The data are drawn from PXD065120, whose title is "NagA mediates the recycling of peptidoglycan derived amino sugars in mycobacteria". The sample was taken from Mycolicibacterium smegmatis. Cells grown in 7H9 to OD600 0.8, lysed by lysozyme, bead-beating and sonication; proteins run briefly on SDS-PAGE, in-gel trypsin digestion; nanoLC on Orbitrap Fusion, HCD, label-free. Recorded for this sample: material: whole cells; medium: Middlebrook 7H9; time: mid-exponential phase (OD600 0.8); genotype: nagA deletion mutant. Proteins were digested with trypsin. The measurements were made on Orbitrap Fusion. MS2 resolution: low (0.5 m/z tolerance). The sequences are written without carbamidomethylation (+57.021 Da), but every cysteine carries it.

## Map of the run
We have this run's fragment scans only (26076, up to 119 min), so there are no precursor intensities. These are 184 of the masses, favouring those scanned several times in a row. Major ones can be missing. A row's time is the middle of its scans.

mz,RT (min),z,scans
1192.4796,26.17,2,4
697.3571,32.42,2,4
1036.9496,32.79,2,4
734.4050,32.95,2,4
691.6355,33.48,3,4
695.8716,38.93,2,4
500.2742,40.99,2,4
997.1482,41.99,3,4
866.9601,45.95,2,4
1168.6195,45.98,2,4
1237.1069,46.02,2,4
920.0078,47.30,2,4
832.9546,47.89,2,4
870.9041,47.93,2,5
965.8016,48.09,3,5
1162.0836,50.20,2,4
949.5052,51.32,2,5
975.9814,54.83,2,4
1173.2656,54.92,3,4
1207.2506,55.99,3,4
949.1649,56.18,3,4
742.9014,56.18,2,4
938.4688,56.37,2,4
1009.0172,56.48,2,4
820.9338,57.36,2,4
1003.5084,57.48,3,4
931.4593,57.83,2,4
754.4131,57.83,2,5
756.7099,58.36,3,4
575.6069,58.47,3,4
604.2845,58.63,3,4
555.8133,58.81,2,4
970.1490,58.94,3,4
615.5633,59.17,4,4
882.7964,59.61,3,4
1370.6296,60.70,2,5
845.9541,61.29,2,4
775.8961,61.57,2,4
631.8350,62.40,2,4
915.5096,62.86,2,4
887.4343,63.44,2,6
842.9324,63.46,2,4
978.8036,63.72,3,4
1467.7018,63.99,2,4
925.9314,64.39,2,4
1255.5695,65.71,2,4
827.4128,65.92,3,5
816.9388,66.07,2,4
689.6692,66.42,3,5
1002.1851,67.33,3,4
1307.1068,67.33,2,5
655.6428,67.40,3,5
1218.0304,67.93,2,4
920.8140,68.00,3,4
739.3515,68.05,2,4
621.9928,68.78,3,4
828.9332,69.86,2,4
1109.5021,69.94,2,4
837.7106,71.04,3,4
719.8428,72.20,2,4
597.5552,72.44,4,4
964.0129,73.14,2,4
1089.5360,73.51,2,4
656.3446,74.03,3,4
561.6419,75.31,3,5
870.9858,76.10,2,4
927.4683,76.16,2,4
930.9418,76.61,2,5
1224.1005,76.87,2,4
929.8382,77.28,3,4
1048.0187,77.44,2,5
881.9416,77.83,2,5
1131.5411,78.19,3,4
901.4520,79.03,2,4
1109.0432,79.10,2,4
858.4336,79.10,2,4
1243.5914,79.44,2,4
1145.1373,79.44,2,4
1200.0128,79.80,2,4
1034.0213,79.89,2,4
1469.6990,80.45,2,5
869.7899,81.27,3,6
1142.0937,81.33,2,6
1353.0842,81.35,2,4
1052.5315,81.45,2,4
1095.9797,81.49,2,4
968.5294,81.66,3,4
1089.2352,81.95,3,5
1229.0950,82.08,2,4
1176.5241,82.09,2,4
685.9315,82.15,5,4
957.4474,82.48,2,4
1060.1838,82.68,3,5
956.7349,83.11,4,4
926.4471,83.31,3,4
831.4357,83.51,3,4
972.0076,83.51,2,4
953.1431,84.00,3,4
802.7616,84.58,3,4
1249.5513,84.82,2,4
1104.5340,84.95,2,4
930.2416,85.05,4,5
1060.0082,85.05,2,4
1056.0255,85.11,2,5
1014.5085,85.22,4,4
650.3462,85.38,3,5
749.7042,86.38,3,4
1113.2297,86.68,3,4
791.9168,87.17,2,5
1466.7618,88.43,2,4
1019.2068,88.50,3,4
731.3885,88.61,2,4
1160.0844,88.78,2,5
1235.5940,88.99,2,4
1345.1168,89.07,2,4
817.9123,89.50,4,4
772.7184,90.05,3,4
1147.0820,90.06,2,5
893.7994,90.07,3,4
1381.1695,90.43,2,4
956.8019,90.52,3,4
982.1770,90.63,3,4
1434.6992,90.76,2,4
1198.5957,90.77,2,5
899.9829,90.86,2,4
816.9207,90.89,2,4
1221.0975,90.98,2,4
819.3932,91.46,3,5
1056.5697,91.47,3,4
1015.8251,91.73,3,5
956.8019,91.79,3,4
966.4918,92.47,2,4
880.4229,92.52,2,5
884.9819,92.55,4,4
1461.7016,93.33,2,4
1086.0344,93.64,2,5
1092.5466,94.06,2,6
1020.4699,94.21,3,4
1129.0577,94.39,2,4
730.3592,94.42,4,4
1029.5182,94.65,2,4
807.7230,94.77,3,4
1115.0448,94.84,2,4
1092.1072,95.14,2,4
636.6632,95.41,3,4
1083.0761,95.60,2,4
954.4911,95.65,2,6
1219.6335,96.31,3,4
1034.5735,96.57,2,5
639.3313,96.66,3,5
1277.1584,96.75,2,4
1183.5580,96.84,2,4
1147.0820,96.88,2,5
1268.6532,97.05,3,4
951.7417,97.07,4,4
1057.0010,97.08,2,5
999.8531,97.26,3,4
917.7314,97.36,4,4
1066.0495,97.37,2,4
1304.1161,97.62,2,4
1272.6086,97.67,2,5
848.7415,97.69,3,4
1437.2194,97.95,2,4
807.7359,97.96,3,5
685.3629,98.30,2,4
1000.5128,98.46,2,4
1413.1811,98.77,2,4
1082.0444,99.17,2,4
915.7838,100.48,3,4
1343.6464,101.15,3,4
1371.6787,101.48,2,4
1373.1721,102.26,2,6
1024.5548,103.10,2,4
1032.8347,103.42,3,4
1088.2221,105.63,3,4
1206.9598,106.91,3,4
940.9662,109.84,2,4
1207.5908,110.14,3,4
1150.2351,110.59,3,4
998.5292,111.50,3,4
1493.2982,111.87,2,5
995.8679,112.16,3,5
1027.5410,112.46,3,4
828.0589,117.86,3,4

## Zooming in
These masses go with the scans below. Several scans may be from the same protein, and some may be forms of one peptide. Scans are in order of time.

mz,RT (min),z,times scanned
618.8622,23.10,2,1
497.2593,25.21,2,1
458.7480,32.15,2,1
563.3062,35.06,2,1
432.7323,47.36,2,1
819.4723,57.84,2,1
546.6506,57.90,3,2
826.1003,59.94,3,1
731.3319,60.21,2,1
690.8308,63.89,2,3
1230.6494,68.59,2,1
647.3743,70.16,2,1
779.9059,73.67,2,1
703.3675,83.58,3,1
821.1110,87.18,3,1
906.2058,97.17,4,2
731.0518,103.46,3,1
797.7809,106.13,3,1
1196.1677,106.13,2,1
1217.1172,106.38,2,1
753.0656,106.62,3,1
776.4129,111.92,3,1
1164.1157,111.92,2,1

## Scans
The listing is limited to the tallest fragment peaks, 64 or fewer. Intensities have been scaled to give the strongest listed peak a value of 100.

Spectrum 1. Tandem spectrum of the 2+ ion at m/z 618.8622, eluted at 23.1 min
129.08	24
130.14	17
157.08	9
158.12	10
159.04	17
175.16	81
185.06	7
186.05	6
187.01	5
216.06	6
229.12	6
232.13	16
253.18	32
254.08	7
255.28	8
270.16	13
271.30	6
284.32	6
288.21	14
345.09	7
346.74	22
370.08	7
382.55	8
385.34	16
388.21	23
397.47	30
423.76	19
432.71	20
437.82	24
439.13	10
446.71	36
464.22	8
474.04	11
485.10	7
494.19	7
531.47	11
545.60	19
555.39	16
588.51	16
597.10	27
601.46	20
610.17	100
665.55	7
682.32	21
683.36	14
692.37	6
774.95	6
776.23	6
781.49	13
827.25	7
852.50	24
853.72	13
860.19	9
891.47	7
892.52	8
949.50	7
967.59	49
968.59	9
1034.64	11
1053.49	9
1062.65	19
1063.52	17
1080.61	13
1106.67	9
Putative peptide: LRDAVHTVVAR
Estimated probability: 0.99
From: Linear gramicidin synthetase subunit D (mps2, Q3L891)
Fragment annotation:
y1-H2O	157.08
y1-NH3	158.12
y1	175.16
y2-NH3	229.12
b2-NH3	253.18
b2	270.16
b6++	346.74
b3	385.34
b7++	397.47
b8++	446.71
b5	555.39
precursor-H2O++	610.17
y6-NH3	665.55
y6	682.32
b6	692.37
y7	781.49
y8	852.50
b8	892.52
y9-H2O	949.50
y9	967.59
y9 isotope	968.59
a10	1034.64
b10	1062.65
y10-NH3	1106.67

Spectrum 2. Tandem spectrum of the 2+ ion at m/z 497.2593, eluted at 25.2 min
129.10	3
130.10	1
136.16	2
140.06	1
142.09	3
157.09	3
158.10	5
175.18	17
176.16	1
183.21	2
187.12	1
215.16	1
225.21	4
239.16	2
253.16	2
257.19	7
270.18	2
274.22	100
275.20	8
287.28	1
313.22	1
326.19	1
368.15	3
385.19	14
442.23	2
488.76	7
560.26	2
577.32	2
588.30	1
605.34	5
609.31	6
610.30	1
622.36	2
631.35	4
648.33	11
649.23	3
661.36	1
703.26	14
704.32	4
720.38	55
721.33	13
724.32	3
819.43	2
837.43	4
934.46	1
Putative peptide: RLDGYDVR
Estimated probability: 0.99
From: Methionine--tRNA ligase (metG, I7FSA8)
Fragment annotation:
a1	129.10
y1-H2O	157.09
y1-NH3	158.10
y1	175.18
b2-NH3	253.16
y2-NH3	257.19
b2	270.18
y2	274.22
b3-NH3	368.15
b3	385.19
b4	442.23
a5	577.32
b5	605.34
y5	609.31
y5 isotope	610.30
b6-NH3	703.26
b6-NH3 isotope	704.32
b6	720.38
b6 isotope	721.33
y6	724.32
y7	837.43

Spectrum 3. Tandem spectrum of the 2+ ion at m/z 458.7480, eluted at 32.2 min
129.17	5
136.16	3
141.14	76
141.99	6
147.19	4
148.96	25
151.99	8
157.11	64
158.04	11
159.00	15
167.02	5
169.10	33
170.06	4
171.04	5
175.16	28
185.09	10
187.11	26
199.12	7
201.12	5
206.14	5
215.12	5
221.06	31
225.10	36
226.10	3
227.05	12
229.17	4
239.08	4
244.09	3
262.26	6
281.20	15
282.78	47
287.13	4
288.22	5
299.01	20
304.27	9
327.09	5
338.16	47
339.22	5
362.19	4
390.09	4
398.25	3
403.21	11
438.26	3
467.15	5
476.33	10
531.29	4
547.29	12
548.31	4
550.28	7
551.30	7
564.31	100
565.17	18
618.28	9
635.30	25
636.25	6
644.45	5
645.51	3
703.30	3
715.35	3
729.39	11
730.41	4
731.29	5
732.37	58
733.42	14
Putative peptide: ALPAPEYR
Estimated probability: 0.99
From: Linear gramicidin synthetase subunit D (mps2, Q3L891)
Fragment annotation:
imm Y	136.16
a2 or y1-H2O	157.11
b2-H2O	167.02
y1	175.16
b2	185.09
y4++	282.78
y2	338.16
y3	467.15
y4-NH3	547.29
y4-NH3 isotope	548.31
y4	564.31
y4 isotope	565.17
y5-NH3	618.28
y5	635.30
y5 isotope	636.25
y6-NH3	715.35
y6	732.37
y6 isotope	733.42

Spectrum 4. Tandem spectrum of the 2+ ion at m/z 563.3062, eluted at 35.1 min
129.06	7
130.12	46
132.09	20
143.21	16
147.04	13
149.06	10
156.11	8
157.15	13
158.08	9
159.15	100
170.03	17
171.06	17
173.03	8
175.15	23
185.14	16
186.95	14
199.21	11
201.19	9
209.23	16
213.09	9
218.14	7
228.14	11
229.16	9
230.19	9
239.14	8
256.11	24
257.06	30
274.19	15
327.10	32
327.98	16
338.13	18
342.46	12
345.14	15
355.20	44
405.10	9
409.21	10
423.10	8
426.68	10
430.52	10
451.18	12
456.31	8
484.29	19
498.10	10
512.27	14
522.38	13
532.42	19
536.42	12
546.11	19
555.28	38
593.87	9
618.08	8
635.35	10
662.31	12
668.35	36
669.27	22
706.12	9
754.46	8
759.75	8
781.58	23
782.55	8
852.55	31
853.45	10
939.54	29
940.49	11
Putative peptide: WSALLAEHAK
Estimated probability: 0.99
From: Linear gramicidin synthetase subunit D (mps2, Q3L891)
Fragment annotation:
y1-H2O	129.06
y1-NH3	130.12
y1	147.04
y2-NH3	201.19
y2	218.14
b2-H2O	256.11
b2	274.19
b3-H2O	327.10
b3	345.14
y3	355.20
y4	484.29
y5	555.28
y6	668.35
b7-NH3	754.46
y7	781.58
y7 isotope	782.55
y8	852.55
y8 isotope	853.45
y9	939.54
y9 isotope	940.49

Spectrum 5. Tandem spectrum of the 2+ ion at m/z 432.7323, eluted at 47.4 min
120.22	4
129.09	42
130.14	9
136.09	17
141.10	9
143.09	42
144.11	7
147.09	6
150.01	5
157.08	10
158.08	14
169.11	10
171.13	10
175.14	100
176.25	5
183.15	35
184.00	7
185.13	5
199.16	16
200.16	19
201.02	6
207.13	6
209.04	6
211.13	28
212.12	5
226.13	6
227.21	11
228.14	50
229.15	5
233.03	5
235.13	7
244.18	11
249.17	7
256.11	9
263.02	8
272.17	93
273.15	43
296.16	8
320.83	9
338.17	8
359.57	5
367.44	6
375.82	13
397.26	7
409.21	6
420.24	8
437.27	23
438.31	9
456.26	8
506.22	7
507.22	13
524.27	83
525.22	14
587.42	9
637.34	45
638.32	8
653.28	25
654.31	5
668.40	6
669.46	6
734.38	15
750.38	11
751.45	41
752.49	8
Putative peptide: LNISFDR
Estimated probability: 0.99
From: Methionine--tRNA ligase (metG, I7FSA8)
Fragment annotation:
imm F	120.22
y1-H2O	157.08
y1-NH3	158.08
y1	175.14
a2	200.16
b2-NH3	211.13
b2	228.14
y2-H2O	272.17
y3-NH3	420.24
y3	437.27
y3 isotope	438.31
y4-H2O	506.22
y4-NH3	507.22
y4	524.27
y4 isotope	525.22
y5	637.34
y5 isotope	638.32
y6-NH3	734.38
y6	751.45
y6 isotope	752.49

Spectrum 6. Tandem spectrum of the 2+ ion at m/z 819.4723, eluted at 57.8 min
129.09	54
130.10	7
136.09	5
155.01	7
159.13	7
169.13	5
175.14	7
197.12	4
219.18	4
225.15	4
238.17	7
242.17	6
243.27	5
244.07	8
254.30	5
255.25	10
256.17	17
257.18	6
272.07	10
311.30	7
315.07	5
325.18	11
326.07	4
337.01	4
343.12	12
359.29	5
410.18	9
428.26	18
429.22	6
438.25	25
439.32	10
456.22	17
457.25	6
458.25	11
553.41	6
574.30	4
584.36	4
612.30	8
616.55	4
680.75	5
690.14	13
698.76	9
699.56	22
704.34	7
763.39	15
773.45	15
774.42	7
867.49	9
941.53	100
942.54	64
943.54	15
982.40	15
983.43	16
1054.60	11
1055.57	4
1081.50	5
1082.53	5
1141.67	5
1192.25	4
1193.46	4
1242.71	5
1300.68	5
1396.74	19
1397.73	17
Putative peptide: IKPGTSLPAPSGIFPR
Estimated probability: 0.99
From: Methionine--tRNA ligase (metG, I7FSA8)
Fragment annotation:
y1	175.14
b2-NH3	225.15
b2	242.17
y2	272.07
a3	311.30
b6	584.36
y14++	698.76
y15++	763.39
y7	773.45
y7 isotope	774.42
y9	941.53
y9 isotope	942.54
y10	1054.60
y10 isotope	1055.57
y11	1141.67
y12	1242.71
y14	1396.74
y14 isotope	1397.73

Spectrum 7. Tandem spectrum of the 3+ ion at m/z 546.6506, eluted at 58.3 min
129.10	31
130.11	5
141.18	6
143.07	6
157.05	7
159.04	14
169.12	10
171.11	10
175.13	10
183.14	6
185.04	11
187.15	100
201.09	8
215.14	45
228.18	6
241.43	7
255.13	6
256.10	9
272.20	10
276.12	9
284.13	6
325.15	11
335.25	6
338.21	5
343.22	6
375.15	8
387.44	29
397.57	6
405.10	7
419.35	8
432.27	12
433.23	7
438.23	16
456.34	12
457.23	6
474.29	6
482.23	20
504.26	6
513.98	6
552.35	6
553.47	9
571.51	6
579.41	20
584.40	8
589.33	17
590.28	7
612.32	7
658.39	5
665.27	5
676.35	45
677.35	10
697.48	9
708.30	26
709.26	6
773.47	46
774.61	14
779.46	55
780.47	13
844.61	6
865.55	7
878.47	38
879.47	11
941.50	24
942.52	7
Same neutral mass as scan 6, at another charge and at about the same time. Shared peaks include scan 6's b6, y1, y2, y7 and y9.
Putative peptide: IKPGTSLPAPSGIFPR
Estimated probability: 0.99
From: Methionine--tRNA ligase (metG, I7FSA8)
Fragment annotation:
y1	175.13
y2-NH3	255.13
y2	272.20
y7++	387.44
y3	419.35
b10++	482.23
y11++	571.51
b6	584.40
y5	589.33
y5 isotope	590.28
y6-H2O	658.39
y6	676.35
y6 isotope	677.35
b7	697.48
y7	773.47
y7 isotope	774.61
y8	844.61
b9	865.55
y9	941.50
y9 isotope	942.52

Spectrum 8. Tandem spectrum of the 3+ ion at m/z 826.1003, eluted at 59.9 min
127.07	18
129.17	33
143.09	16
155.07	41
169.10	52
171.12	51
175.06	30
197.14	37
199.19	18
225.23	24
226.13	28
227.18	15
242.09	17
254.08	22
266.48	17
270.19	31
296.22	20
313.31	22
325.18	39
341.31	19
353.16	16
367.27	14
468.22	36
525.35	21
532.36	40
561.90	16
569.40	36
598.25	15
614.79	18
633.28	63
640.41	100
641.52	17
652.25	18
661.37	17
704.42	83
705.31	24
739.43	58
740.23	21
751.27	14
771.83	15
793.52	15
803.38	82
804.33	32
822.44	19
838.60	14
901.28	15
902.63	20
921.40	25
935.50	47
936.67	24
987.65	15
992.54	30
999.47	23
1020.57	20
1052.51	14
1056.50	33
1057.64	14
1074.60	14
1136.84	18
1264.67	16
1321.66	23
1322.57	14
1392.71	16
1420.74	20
Putative peptide: VAVAAGESHVVDEGVGPVVATPIM[Oxidation]R
Estimated probability: 0.99
From: Linear gramicidin synthetase subunit D (mps2, Q3L891)
Fragment annotation:
a2	143.09
b2	171.12
y1	175.06
a3	242.09
b3	270.19
b4	341.31
y4	532.36
b7	598.25
y5	633.28
b14-H2O++	652.25
b14++	661.37
y6	704.42
y6 isotope	705.31
b16++	739.43
y7	803.38
y7 isotope	804.33
b9	822.44
b10	921.40
a11	992.54
y9	999.47
b11	1020.57
y10	1056.50
y10 isotope	1057.64
b13	1264.67
b14	1321.66
b14 isotope	1322.57
b15	1420.74

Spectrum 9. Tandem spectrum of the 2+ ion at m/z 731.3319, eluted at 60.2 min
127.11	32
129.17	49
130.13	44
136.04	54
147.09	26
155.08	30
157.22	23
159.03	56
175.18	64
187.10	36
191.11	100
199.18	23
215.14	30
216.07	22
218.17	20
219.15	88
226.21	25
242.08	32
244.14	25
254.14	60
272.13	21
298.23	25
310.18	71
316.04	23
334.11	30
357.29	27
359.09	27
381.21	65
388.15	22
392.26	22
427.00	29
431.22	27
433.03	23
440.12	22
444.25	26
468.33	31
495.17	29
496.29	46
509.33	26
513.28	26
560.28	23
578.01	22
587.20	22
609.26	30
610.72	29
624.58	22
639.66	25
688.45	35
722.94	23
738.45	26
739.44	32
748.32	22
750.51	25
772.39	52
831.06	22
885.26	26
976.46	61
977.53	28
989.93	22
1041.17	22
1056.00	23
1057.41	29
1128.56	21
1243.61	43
Putative peptide: M[Oxidation]ADAGDIYLDAYK
Estimated probability: 0.99
From: Methionine--tRNA ligase (metG, I7FSA8)
Fragment annotation:
y1-H2O	129.17
imm Y	136.04
y1	147.09
a2	191.11
b2	219.15
y2	310.18
b3-H2O	316.04
b3	334.11
y3	381.21
b4-NH3	388.15
b5-H2O	444.25
y4	496.29
y5	609.26
y6	772.39
y9	1057.41
y10	1128.56
y11	1243.61

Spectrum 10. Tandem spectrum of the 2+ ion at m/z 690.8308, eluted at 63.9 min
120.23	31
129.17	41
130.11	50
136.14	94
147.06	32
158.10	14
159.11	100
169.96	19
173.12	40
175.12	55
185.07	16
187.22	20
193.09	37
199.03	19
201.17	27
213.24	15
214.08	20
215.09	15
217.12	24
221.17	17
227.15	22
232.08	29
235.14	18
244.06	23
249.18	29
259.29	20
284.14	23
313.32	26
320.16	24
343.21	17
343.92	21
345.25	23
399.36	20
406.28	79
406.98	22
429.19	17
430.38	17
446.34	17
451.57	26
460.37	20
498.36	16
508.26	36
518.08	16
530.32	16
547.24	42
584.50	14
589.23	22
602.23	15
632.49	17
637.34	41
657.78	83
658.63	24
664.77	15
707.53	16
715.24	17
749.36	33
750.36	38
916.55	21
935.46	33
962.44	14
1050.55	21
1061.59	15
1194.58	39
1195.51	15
Putative peptide: WGSDGQLEYLGR
Estimated probability: 0.99
From: Linear gramicidin synthetase subunit D (mps2, Q3L891)
Fragment annotation:
imm Y	136.14
y1-NH3	158.10
y1	175.12
y2-H2O	214.08
y2	232.08
b2	244.06
y3	345.25
y4	508.26
y5	637.34
y6	750.36
y8	935.46
y9	1050.55
y11	1194.58
y11 isotope	1195.51

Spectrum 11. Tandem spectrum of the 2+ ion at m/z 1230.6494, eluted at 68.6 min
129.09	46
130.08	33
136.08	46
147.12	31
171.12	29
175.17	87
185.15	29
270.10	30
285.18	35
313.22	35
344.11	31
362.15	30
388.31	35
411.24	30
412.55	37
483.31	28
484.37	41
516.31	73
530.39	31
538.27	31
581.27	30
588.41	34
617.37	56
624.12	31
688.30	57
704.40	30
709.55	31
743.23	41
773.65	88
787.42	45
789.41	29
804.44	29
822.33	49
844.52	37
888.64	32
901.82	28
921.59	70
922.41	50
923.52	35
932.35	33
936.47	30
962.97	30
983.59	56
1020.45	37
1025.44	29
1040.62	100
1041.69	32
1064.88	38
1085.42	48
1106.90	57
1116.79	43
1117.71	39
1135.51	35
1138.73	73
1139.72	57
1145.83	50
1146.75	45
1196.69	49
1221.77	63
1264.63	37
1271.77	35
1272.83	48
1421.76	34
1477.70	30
Against scan 8, this peptide measures about 15.99 Da lighter. Recurring here: scan 8's b2, b3, b9, b10, b11, b13 and y1. Moved by the same mass: that scan's y4 to 516.31, y5 to 617.37, y6 to 688.30, y7 to 787.42, y9 to 983.59.
Putative peptide: VAVAAGESHVVDEGVGPVVATPIMR
Estimated probability: 0.99
From: Linear gramicidin synthetase subunit D (mps2, Q3L891)
Fragment annotation:
b2	171.12
y1	175.17
b3	270.10
y4	516.31
y5	617.37
y6	688.30
y7	787.42
b9-H2O	804.44
b9	822.33
y17++	888.64
b10	921.59
b10 isotope	922.41
y9	983.59
b11	1020.45
y20++	1025.44
y10	1040.62
y10 isotope	1041.69
b12	1135.51
y11	1139.72
y23++	1145.83
y12	1196.69
precursor-H2O++	1221.77
b13	1264.63
b16	1477.70

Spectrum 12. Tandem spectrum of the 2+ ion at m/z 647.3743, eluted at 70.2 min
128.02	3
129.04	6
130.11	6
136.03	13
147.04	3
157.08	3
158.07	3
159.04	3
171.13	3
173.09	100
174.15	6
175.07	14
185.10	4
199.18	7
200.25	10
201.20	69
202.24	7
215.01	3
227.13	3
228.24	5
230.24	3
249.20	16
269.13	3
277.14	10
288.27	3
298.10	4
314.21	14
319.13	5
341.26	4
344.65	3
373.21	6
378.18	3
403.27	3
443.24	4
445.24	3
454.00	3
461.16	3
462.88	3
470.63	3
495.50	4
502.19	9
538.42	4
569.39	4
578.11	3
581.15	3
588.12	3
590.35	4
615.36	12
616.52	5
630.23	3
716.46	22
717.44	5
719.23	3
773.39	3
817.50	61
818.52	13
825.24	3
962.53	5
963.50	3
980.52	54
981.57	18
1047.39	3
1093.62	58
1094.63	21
Putative peptide: TVLYTTLEVVR
Estimated probability: 0.99
From: Methionine--tRNA ligase (metG, I7FSA8)
Fragment annotation:
imm Y	136.03
y1-H2O	157.08
a2	173.09
y1	175.07
b2	201.20
b3	314.21
y3	373.21
y4	502.19
y5	615.36
y5 isotope	616.52
y6	716.46
y6 isotope	717.44
y7	817.50
y7 isotope	818.52
y8-H2O	962.53
y8	980.52
y8 isotope	981.57
y9	1093.62
y9 isotope	1094.63

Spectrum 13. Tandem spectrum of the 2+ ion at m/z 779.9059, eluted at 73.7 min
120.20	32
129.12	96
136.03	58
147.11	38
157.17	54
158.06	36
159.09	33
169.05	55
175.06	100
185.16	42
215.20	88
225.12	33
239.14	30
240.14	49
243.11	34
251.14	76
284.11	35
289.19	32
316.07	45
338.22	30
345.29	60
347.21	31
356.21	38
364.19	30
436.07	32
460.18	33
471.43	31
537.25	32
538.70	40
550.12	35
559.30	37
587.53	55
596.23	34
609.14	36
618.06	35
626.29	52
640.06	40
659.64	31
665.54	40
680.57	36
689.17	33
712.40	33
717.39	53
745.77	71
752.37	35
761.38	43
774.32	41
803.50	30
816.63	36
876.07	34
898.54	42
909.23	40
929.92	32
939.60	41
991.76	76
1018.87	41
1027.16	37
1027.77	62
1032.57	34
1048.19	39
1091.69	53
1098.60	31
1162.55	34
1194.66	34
Putative peptide: LDPAAGAM[Oxidation]VSAVWVR
Estimated probability: 0.99
From: Linear gramicidin synthetase subunit D (mps2, Q3L891)
Fragment annotation:
y1-H2O	157.17
y1	175.06
y3	460.18
y4	559.30
b7	596.23
y6	717.39
y7	816.63
y10	1091.69
y11	1162.55

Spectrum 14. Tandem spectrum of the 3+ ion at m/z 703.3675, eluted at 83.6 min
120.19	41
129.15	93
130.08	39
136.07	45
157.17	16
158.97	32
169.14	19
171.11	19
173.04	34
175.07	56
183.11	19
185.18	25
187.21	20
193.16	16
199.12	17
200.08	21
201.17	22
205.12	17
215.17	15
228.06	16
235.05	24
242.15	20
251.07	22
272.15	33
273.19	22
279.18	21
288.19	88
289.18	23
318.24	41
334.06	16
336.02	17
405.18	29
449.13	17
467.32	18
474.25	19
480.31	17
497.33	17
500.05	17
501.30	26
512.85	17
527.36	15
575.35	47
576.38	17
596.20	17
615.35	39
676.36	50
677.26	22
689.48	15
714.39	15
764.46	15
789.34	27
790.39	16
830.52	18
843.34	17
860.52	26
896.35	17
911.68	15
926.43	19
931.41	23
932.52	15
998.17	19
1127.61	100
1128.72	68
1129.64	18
Putative peptide: IGFMMSDAKPVAALTTADLR
Estimated probability: 0.99
From: Linear gramicidin synthetase subunit D (mps2, Q3L891)
Fragment annotation:
imm F	120.19
b2	171.11
y1	175.07
y2	288.19
b3	318.24
b4	449.13
y4	474.25
y5	575.35
y5 isotope	576.38
y6	676.36
y6 isotope	677.26
y7	789.34
y7 isotope	790.39
y16++	830.52
y8	860.52
y9	931.41
y9 isotope	932.52
y19++	998.17
y11	1127.61
y11 isotope	1128.72

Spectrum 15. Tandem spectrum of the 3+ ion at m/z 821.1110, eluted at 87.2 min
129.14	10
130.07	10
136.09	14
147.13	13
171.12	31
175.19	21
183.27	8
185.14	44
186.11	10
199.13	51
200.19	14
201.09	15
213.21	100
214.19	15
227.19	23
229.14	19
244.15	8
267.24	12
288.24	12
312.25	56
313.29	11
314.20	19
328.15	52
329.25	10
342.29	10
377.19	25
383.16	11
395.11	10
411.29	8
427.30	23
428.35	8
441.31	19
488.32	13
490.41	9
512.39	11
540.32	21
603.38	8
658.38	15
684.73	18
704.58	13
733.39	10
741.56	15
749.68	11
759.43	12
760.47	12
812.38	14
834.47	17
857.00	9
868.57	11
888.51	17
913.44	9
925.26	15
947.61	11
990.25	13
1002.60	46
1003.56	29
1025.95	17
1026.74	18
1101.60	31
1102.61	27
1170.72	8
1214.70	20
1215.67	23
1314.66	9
Putative peptide: LVVVPESVGSSPDDLHNLLITEK
Estimated probability: 0.90
From: Linear gramicidin synthetase subunit D (mps2, Q3L891)
Fragment annotation:
y1-H2O	129.14
y1-NH3	130.07
y1	147.13
a2	185.14
b2	213.21
b3	312.25
y3	377.19
b4	411.29
y4 or b5-H2O	490.41
y5	603.38
y12++	704.58
y17++	913.44
y19++	1025.95

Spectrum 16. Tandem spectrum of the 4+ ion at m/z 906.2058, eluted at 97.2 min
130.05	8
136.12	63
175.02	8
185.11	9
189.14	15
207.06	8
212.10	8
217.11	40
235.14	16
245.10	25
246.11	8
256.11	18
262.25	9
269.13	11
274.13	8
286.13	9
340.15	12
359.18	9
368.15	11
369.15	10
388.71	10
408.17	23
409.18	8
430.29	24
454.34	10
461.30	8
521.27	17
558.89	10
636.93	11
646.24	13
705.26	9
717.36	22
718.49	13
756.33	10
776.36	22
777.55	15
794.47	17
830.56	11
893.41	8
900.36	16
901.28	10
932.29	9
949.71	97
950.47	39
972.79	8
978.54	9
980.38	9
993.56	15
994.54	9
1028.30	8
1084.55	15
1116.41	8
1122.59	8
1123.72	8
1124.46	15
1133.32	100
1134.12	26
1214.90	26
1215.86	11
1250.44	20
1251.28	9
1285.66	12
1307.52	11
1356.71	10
Putative peptide: SEPFYITTAIAYPNGVPHIGHAYEYIATDAIAR
Estimated probability: 0.99
From: Methionine--tRNA ligase (metG, I7FSA8)
Fragment annotation:
imm Y	136.12
y1	175.02
a2	189.14
b2	217.11
a3	286.13
y3 or y7++	359.18
y4	430.29
b4	461.30
y6	646.24
y7	717.36
y7 isotope	718.49
y8	830.56
y17++	949.71
y9	993.56
y9 isotope	994.54
y20++	1084.55
y10	1122.59
b10	1123.72
y21++	1133.32
y22++	1214.90
y23++ or b23++	1250.44
y11	1285.66
y12	1356.71

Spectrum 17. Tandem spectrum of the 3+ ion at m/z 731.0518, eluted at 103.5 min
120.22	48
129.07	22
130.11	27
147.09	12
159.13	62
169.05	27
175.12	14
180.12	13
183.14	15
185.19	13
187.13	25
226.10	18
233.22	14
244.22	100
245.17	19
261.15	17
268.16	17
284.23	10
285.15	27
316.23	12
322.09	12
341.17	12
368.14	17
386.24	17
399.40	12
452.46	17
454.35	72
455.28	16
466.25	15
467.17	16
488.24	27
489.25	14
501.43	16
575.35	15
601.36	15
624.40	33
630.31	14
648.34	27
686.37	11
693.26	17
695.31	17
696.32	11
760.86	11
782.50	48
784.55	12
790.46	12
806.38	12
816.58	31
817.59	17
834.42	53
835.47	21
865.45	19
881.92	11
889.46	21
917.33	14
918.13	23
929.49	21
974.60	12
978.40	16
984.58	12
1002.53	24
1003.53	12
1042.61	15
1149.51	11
Putative peptide: FHTVYWPAFLM[Oxidation]SAGLPLPK
Estimated probability: 0.99
From: Methionine--tRNA ligase (metG, I7FSA8)
Fragment annotation:
imm F	120.22
y1-NH3	130.11
y1	147.09
imm W	159.13
y2	244.22
y5++	284.23
b2	285.15
b3	386.24
y4	454.35
y4 isotope	455.28
b7++	466.25
b9++	575.35
y6	624.40
b5-H2O	630.31
b5	648.34
y8	782.50
b13++	784.55
a6	806.38
b6	834.42
b6 isotope	835.47
b16++	918.13
y9	929.49
b17++	974.60
b8	1002.53
b8 isotope	1003.53
y10	1042.61
b9	1149.51

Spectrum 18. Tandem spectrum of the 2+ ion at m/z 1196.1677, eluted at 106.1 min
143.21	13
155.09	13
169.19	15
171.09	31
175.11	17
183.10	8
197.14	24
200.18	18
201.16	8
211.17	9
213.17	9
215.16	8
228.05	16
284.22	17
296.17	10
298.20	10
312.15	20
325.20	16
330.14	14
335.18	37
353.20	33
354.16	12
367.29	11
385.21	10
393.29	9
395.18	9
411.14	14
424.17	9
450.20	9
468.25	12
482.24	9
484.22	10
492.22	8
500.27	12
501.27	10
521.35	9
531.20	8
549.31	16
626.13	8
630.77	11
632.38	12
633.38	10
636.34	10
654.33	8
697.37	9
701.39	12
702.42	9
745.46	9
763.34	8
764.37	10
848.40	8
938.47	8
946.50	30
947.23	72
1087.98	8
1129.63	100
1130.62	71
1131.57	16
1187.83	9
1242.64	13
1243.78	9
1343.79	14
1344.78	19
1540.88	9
Putative peptide: AVLTDPGPTPVTIPALFAEQVVR
Estimated probability: 0.99
From: Linear gramicidin synthetase subunit D (mps2, Q3L891)
Fragment annotation:
a2	143.21
b2	171.09
y1	175.11
b3	284.22
b4-H2O	367.29
b4	385.21
b5-H2O	482.24
y4-NH3	484.22
b5	500.27
y4	501.27
b7-H2O	636.34
b7	654.33
y6	701.39
y7	848.40
y18++	946.50
y10	1129.63
y10 isotope	1130.62
y11	1242.64
y11 isotope	1243.78
y12	1343.79

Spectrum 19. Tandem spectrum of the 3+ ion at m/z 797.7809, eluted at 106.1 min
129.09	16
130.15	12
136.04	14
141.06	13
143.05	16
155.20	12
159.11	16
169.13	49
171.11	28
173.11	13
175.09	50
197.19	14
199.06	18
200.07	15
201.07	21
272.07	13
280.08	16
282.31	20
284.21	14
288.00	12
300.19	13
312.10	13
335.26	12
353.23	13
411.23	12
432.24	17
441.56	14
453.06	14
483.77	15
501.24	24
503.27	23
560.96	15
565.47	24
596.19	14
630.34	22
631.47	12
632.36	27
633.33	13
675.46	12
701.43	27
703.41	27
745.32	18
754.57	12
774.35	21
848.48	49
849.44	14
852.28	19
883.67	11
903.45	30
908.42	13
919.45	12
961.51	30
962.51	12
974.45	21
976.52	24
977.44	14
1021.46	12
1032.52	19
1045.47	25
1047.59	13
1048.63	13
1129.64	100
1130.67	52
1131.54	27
The same neutral mass as scan 18, in a different charge state and at about the same time. The peaks in common include that scan's b2, b3, y1, y4, y6, y7 and y10.
Putative peptide: AVLTDPGPTPVTIPALFAEQVVR
Estimated probability: 0.99
From: Linear gramicidin synthetase subunit D (mps2, Q3L891)
Fragment annotation:
a2	143.05
b2	171.11
y1	175.09
b3	284.21
y4	501.24
y10++	565.47
y5	630.34
y5 isotope	631.47
y6	701.43
y7	848.48
y7 isotope	849.44
y8	961.51
y8 isotope	962.51
y9	1032.52
b11	1048.63
y10	1129.64
y10 isotope	1130.67

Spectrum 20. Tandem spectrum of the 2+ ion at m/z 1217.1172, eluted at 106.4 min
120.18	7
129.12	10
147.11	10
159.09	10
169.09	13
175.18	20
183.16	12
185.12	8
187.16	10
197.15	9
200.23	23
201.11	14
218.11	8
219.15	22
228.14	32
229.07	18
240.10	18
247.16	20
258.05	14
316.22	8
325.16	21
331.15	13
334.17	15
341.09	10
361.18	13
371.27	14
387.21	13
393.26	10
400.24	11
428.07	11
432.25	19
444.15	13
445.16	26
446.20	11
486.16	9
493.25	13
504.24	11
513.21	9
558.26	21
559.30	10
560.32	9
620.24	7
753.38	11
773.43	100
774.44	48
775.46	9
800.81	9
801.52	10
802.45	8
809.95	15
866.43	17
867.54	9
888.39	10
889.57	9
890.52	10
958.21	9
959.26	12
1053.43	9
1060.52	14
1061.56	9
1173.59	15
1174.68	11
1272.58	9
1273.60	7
Putative peptide: FVEQFGEPVQVLTADPMIAWR
Estimated probability: 0.99
From: Linear gramicidin synthetase subunit D (mps2, Q3L891)
Fragment annotation:
imm W	159.09
y1	175.18
a2	219.15
b2	247.16
y2	361.18
y3	432.25
b4-H2O	486.16
b4	504.24
y6	773.43
y6 isotope	774.44
y7	888.39
y9	1060.52
y9 isotope	1061.56
y10	1173.59
y10 isotope	1174.68
y11	1272.58
y11 isotope	1273.60

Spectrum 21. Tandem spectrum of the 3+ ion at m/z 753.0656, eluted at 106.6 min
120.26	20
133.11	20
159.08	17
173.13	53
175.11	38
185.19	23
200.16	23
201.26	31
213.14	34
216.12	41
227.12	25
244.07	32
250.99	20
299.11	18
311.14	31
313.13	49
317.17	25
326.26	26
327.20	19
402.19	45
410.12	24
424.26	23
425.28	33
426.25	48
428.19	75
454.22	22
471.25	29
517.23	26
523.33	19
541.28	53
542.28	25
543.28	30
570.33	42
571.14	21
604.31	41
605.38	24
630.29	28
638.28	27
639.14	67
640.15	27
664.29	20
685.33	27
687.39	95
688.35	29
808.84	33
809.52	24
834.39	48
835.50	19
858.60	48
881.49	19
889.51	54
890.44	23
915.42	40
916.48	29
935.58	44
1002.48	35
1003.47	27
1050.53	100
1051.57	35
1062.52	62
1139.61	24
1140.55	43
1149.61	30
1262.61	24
Putative peptide: SIGNVVDPVNLVDTFGLDQVR
Estimated probability: 0.99
From: Methionine--tRNA ligase (metG, I7FSA8)
Fragment annotation:
a2	173.13
y1	175.11
b2	201.26
y3	402.19
b5-NH3	454.22
b5	471.25
y4	517.23
b6	570.33
b6 isotope	571.14
b12++	604.31
y5	630.29
b7	685.33
y6	687.39
y6 isotope	688.35
y7	834.39
y7 isotope	835.50
b9	881.49
y8	935.58
y9	1050.53
y9 isotope	1051.57
y10	1149.61
y11	1262.61

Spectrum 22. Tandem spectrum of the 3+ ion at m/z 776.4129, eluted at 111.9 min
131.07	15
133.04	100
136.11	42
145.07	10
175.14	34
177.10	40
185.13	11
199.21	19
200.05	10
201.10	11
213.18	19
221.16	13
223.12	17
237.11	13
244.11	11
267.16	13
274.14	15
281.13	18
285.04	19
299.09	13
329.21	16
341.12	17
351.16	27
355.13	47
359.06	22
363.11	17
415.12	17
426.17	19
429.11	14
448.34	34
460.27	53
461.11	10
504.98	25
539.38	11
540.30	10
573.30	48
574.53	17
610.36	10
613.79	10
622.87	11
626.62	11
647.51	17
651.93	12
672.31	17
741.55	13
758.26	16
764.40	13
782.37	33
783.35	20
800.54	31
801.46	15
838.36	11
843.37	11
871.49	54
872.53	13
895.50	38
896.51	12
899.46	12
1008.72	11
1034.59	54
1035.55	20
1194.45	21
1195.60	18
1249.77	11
Putative peptide: APSTPAEQILADVYAQVLGVER
Estimated probability: 0.99
From: Linear gramicidin synthetase subunit D (mps2, Q3L891)
Fragment annotation:
imm Y	136.11
y1	175.14
a4	329.21
b9++	448.34
y4	460.27
y4 isotope	461.11
y5	573.30
b13++	647.51
y6	672.31
b8-H2O or b15++	764.40
b8	782.37
b8 isotope	783.35
y7	800.54
y7 isotope	801.46
y8	871.49
y8 isotope	872.53
b9	895.50
b9 isotope	896.51
y9	1034.59
y9 isotope	1035.55

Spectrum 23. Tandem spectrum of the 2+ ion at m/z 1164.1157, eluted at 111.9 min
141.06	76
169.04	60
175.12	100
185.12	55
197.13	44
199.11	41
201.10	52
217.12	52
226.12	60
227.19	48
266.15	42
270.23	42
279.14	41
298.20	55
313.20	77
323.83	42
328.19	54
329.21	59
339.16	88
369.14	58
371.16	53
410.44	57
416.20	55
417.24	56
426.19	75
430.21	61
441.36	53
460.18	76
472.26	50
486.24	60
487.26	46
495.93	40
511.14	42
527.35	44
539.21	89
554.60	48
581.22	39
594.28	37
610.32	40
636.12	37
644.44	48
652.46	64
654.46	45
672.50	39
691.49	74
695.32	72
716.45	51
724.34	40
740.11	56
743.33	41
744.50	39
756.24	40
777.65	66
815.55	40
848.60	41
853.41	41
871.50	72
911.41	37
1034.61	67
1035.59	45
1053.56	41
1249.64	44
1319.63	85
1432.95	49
Same neutral mass as scan 22, at another charge and at about the same time. The peaks in common include scan 22's y1, y4, y6, y8 and y9.
Putative peptide: APSTPAEQILADVYAQVLGVER
Estimated probability: 0.90
From: Linear gramicidin synthetase subunit D (mps2, Q3L891)
Fragment annotation:
a2	141.06
b2	169.04
y1	175.12
b4-H2O	339.16
y4	460.18
y6	672.50
y8	871.50
y9	1034.61
y9 isotope	1035.59
y12	1319.63
y13	1432.95

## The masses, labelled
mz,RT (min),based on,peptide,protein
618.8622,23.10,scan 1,LRDAVHTVVAR,mps2
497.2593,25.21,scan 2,RLDGYDVR,metG
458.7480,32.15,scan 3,ALPAPEYR,mps2
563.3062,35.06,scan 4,WSALLAEHAK,mps2
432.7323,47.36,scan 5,LNISFDR,metG
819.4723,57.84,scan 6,IKPGTSLPAPSGIFPR,metG
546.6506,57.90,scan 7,IKPGTSLPAPSGIFPR,metG
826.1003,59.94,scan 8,VAVAAGESHVVDEGVGPVVATPIM[Oxidation]R,mps2
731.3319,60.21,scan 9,M[Oxidation]ADAGDIYLDAYK,metG
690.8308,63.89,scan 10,WGSDGQLEYLGR,mps2
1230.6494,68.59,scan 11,VAVAAGESHVVDEGVGPVVATPIMR,mps2
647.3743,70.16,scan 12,TVLYTTLEVVR,metG
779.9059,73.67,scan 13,LDPAAGAM[Oxidation]VSAVWVR,mps2
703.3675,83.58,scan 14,IGFMMSDAKPVAALTTADLR,mps2
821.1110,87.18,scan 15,LVVVPESVGSSPDDLHNLLITEK,mps2
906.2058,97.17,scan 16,SEPFYITTAIAYPNGVPHIGHAYEYIATDAIAR,metG
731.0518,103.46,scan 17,FHTVYWPAFLM[Oxidation]SAGLPLPK,metG
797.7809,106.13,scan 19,AVLTDPGPTPVTIPALFAEQVVR,mps2
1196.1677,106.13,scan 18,AVLTDPGPTPVTIPALFAEQVVR,mps2
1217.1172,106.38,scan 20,FVEQFGEPVQVLTADPMIAWR,mps2
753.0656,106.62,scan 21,SIGNVVDPVNLVDTFGLDQVR,metG
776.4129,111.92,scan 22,APSTPAEQILADVYAQVLGVER,mps2
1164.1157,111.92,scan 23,APSTPAEQILADVYAQVLGVER,mps2

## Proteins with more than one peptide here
- Scans 1, 3, 4, 8, 10, 11, 13, 14, 15, 18, 19, 20, 22 and 23: 11 peptides of Linear gramicidin synthetase subunit D (mps2, Q3L891). These scans cover residues 31-53, 130-149, 250-272, 415-426, 518-525, 533-554, 602-626, 717-731, 782-791, 1134-1144 and 1152-1172 of its 2559 residues.
- Scans 2, 5, 6, 7, 9, 12, 16, 17 and 21: 8 peptides of Methionine--tRNA ligase (metG, I7FSA8). These scans cover residues 2-34, 37-44, 85-91, 111-123, 269-287, 305-325, 449-459 and 496-511 of its 515 residues.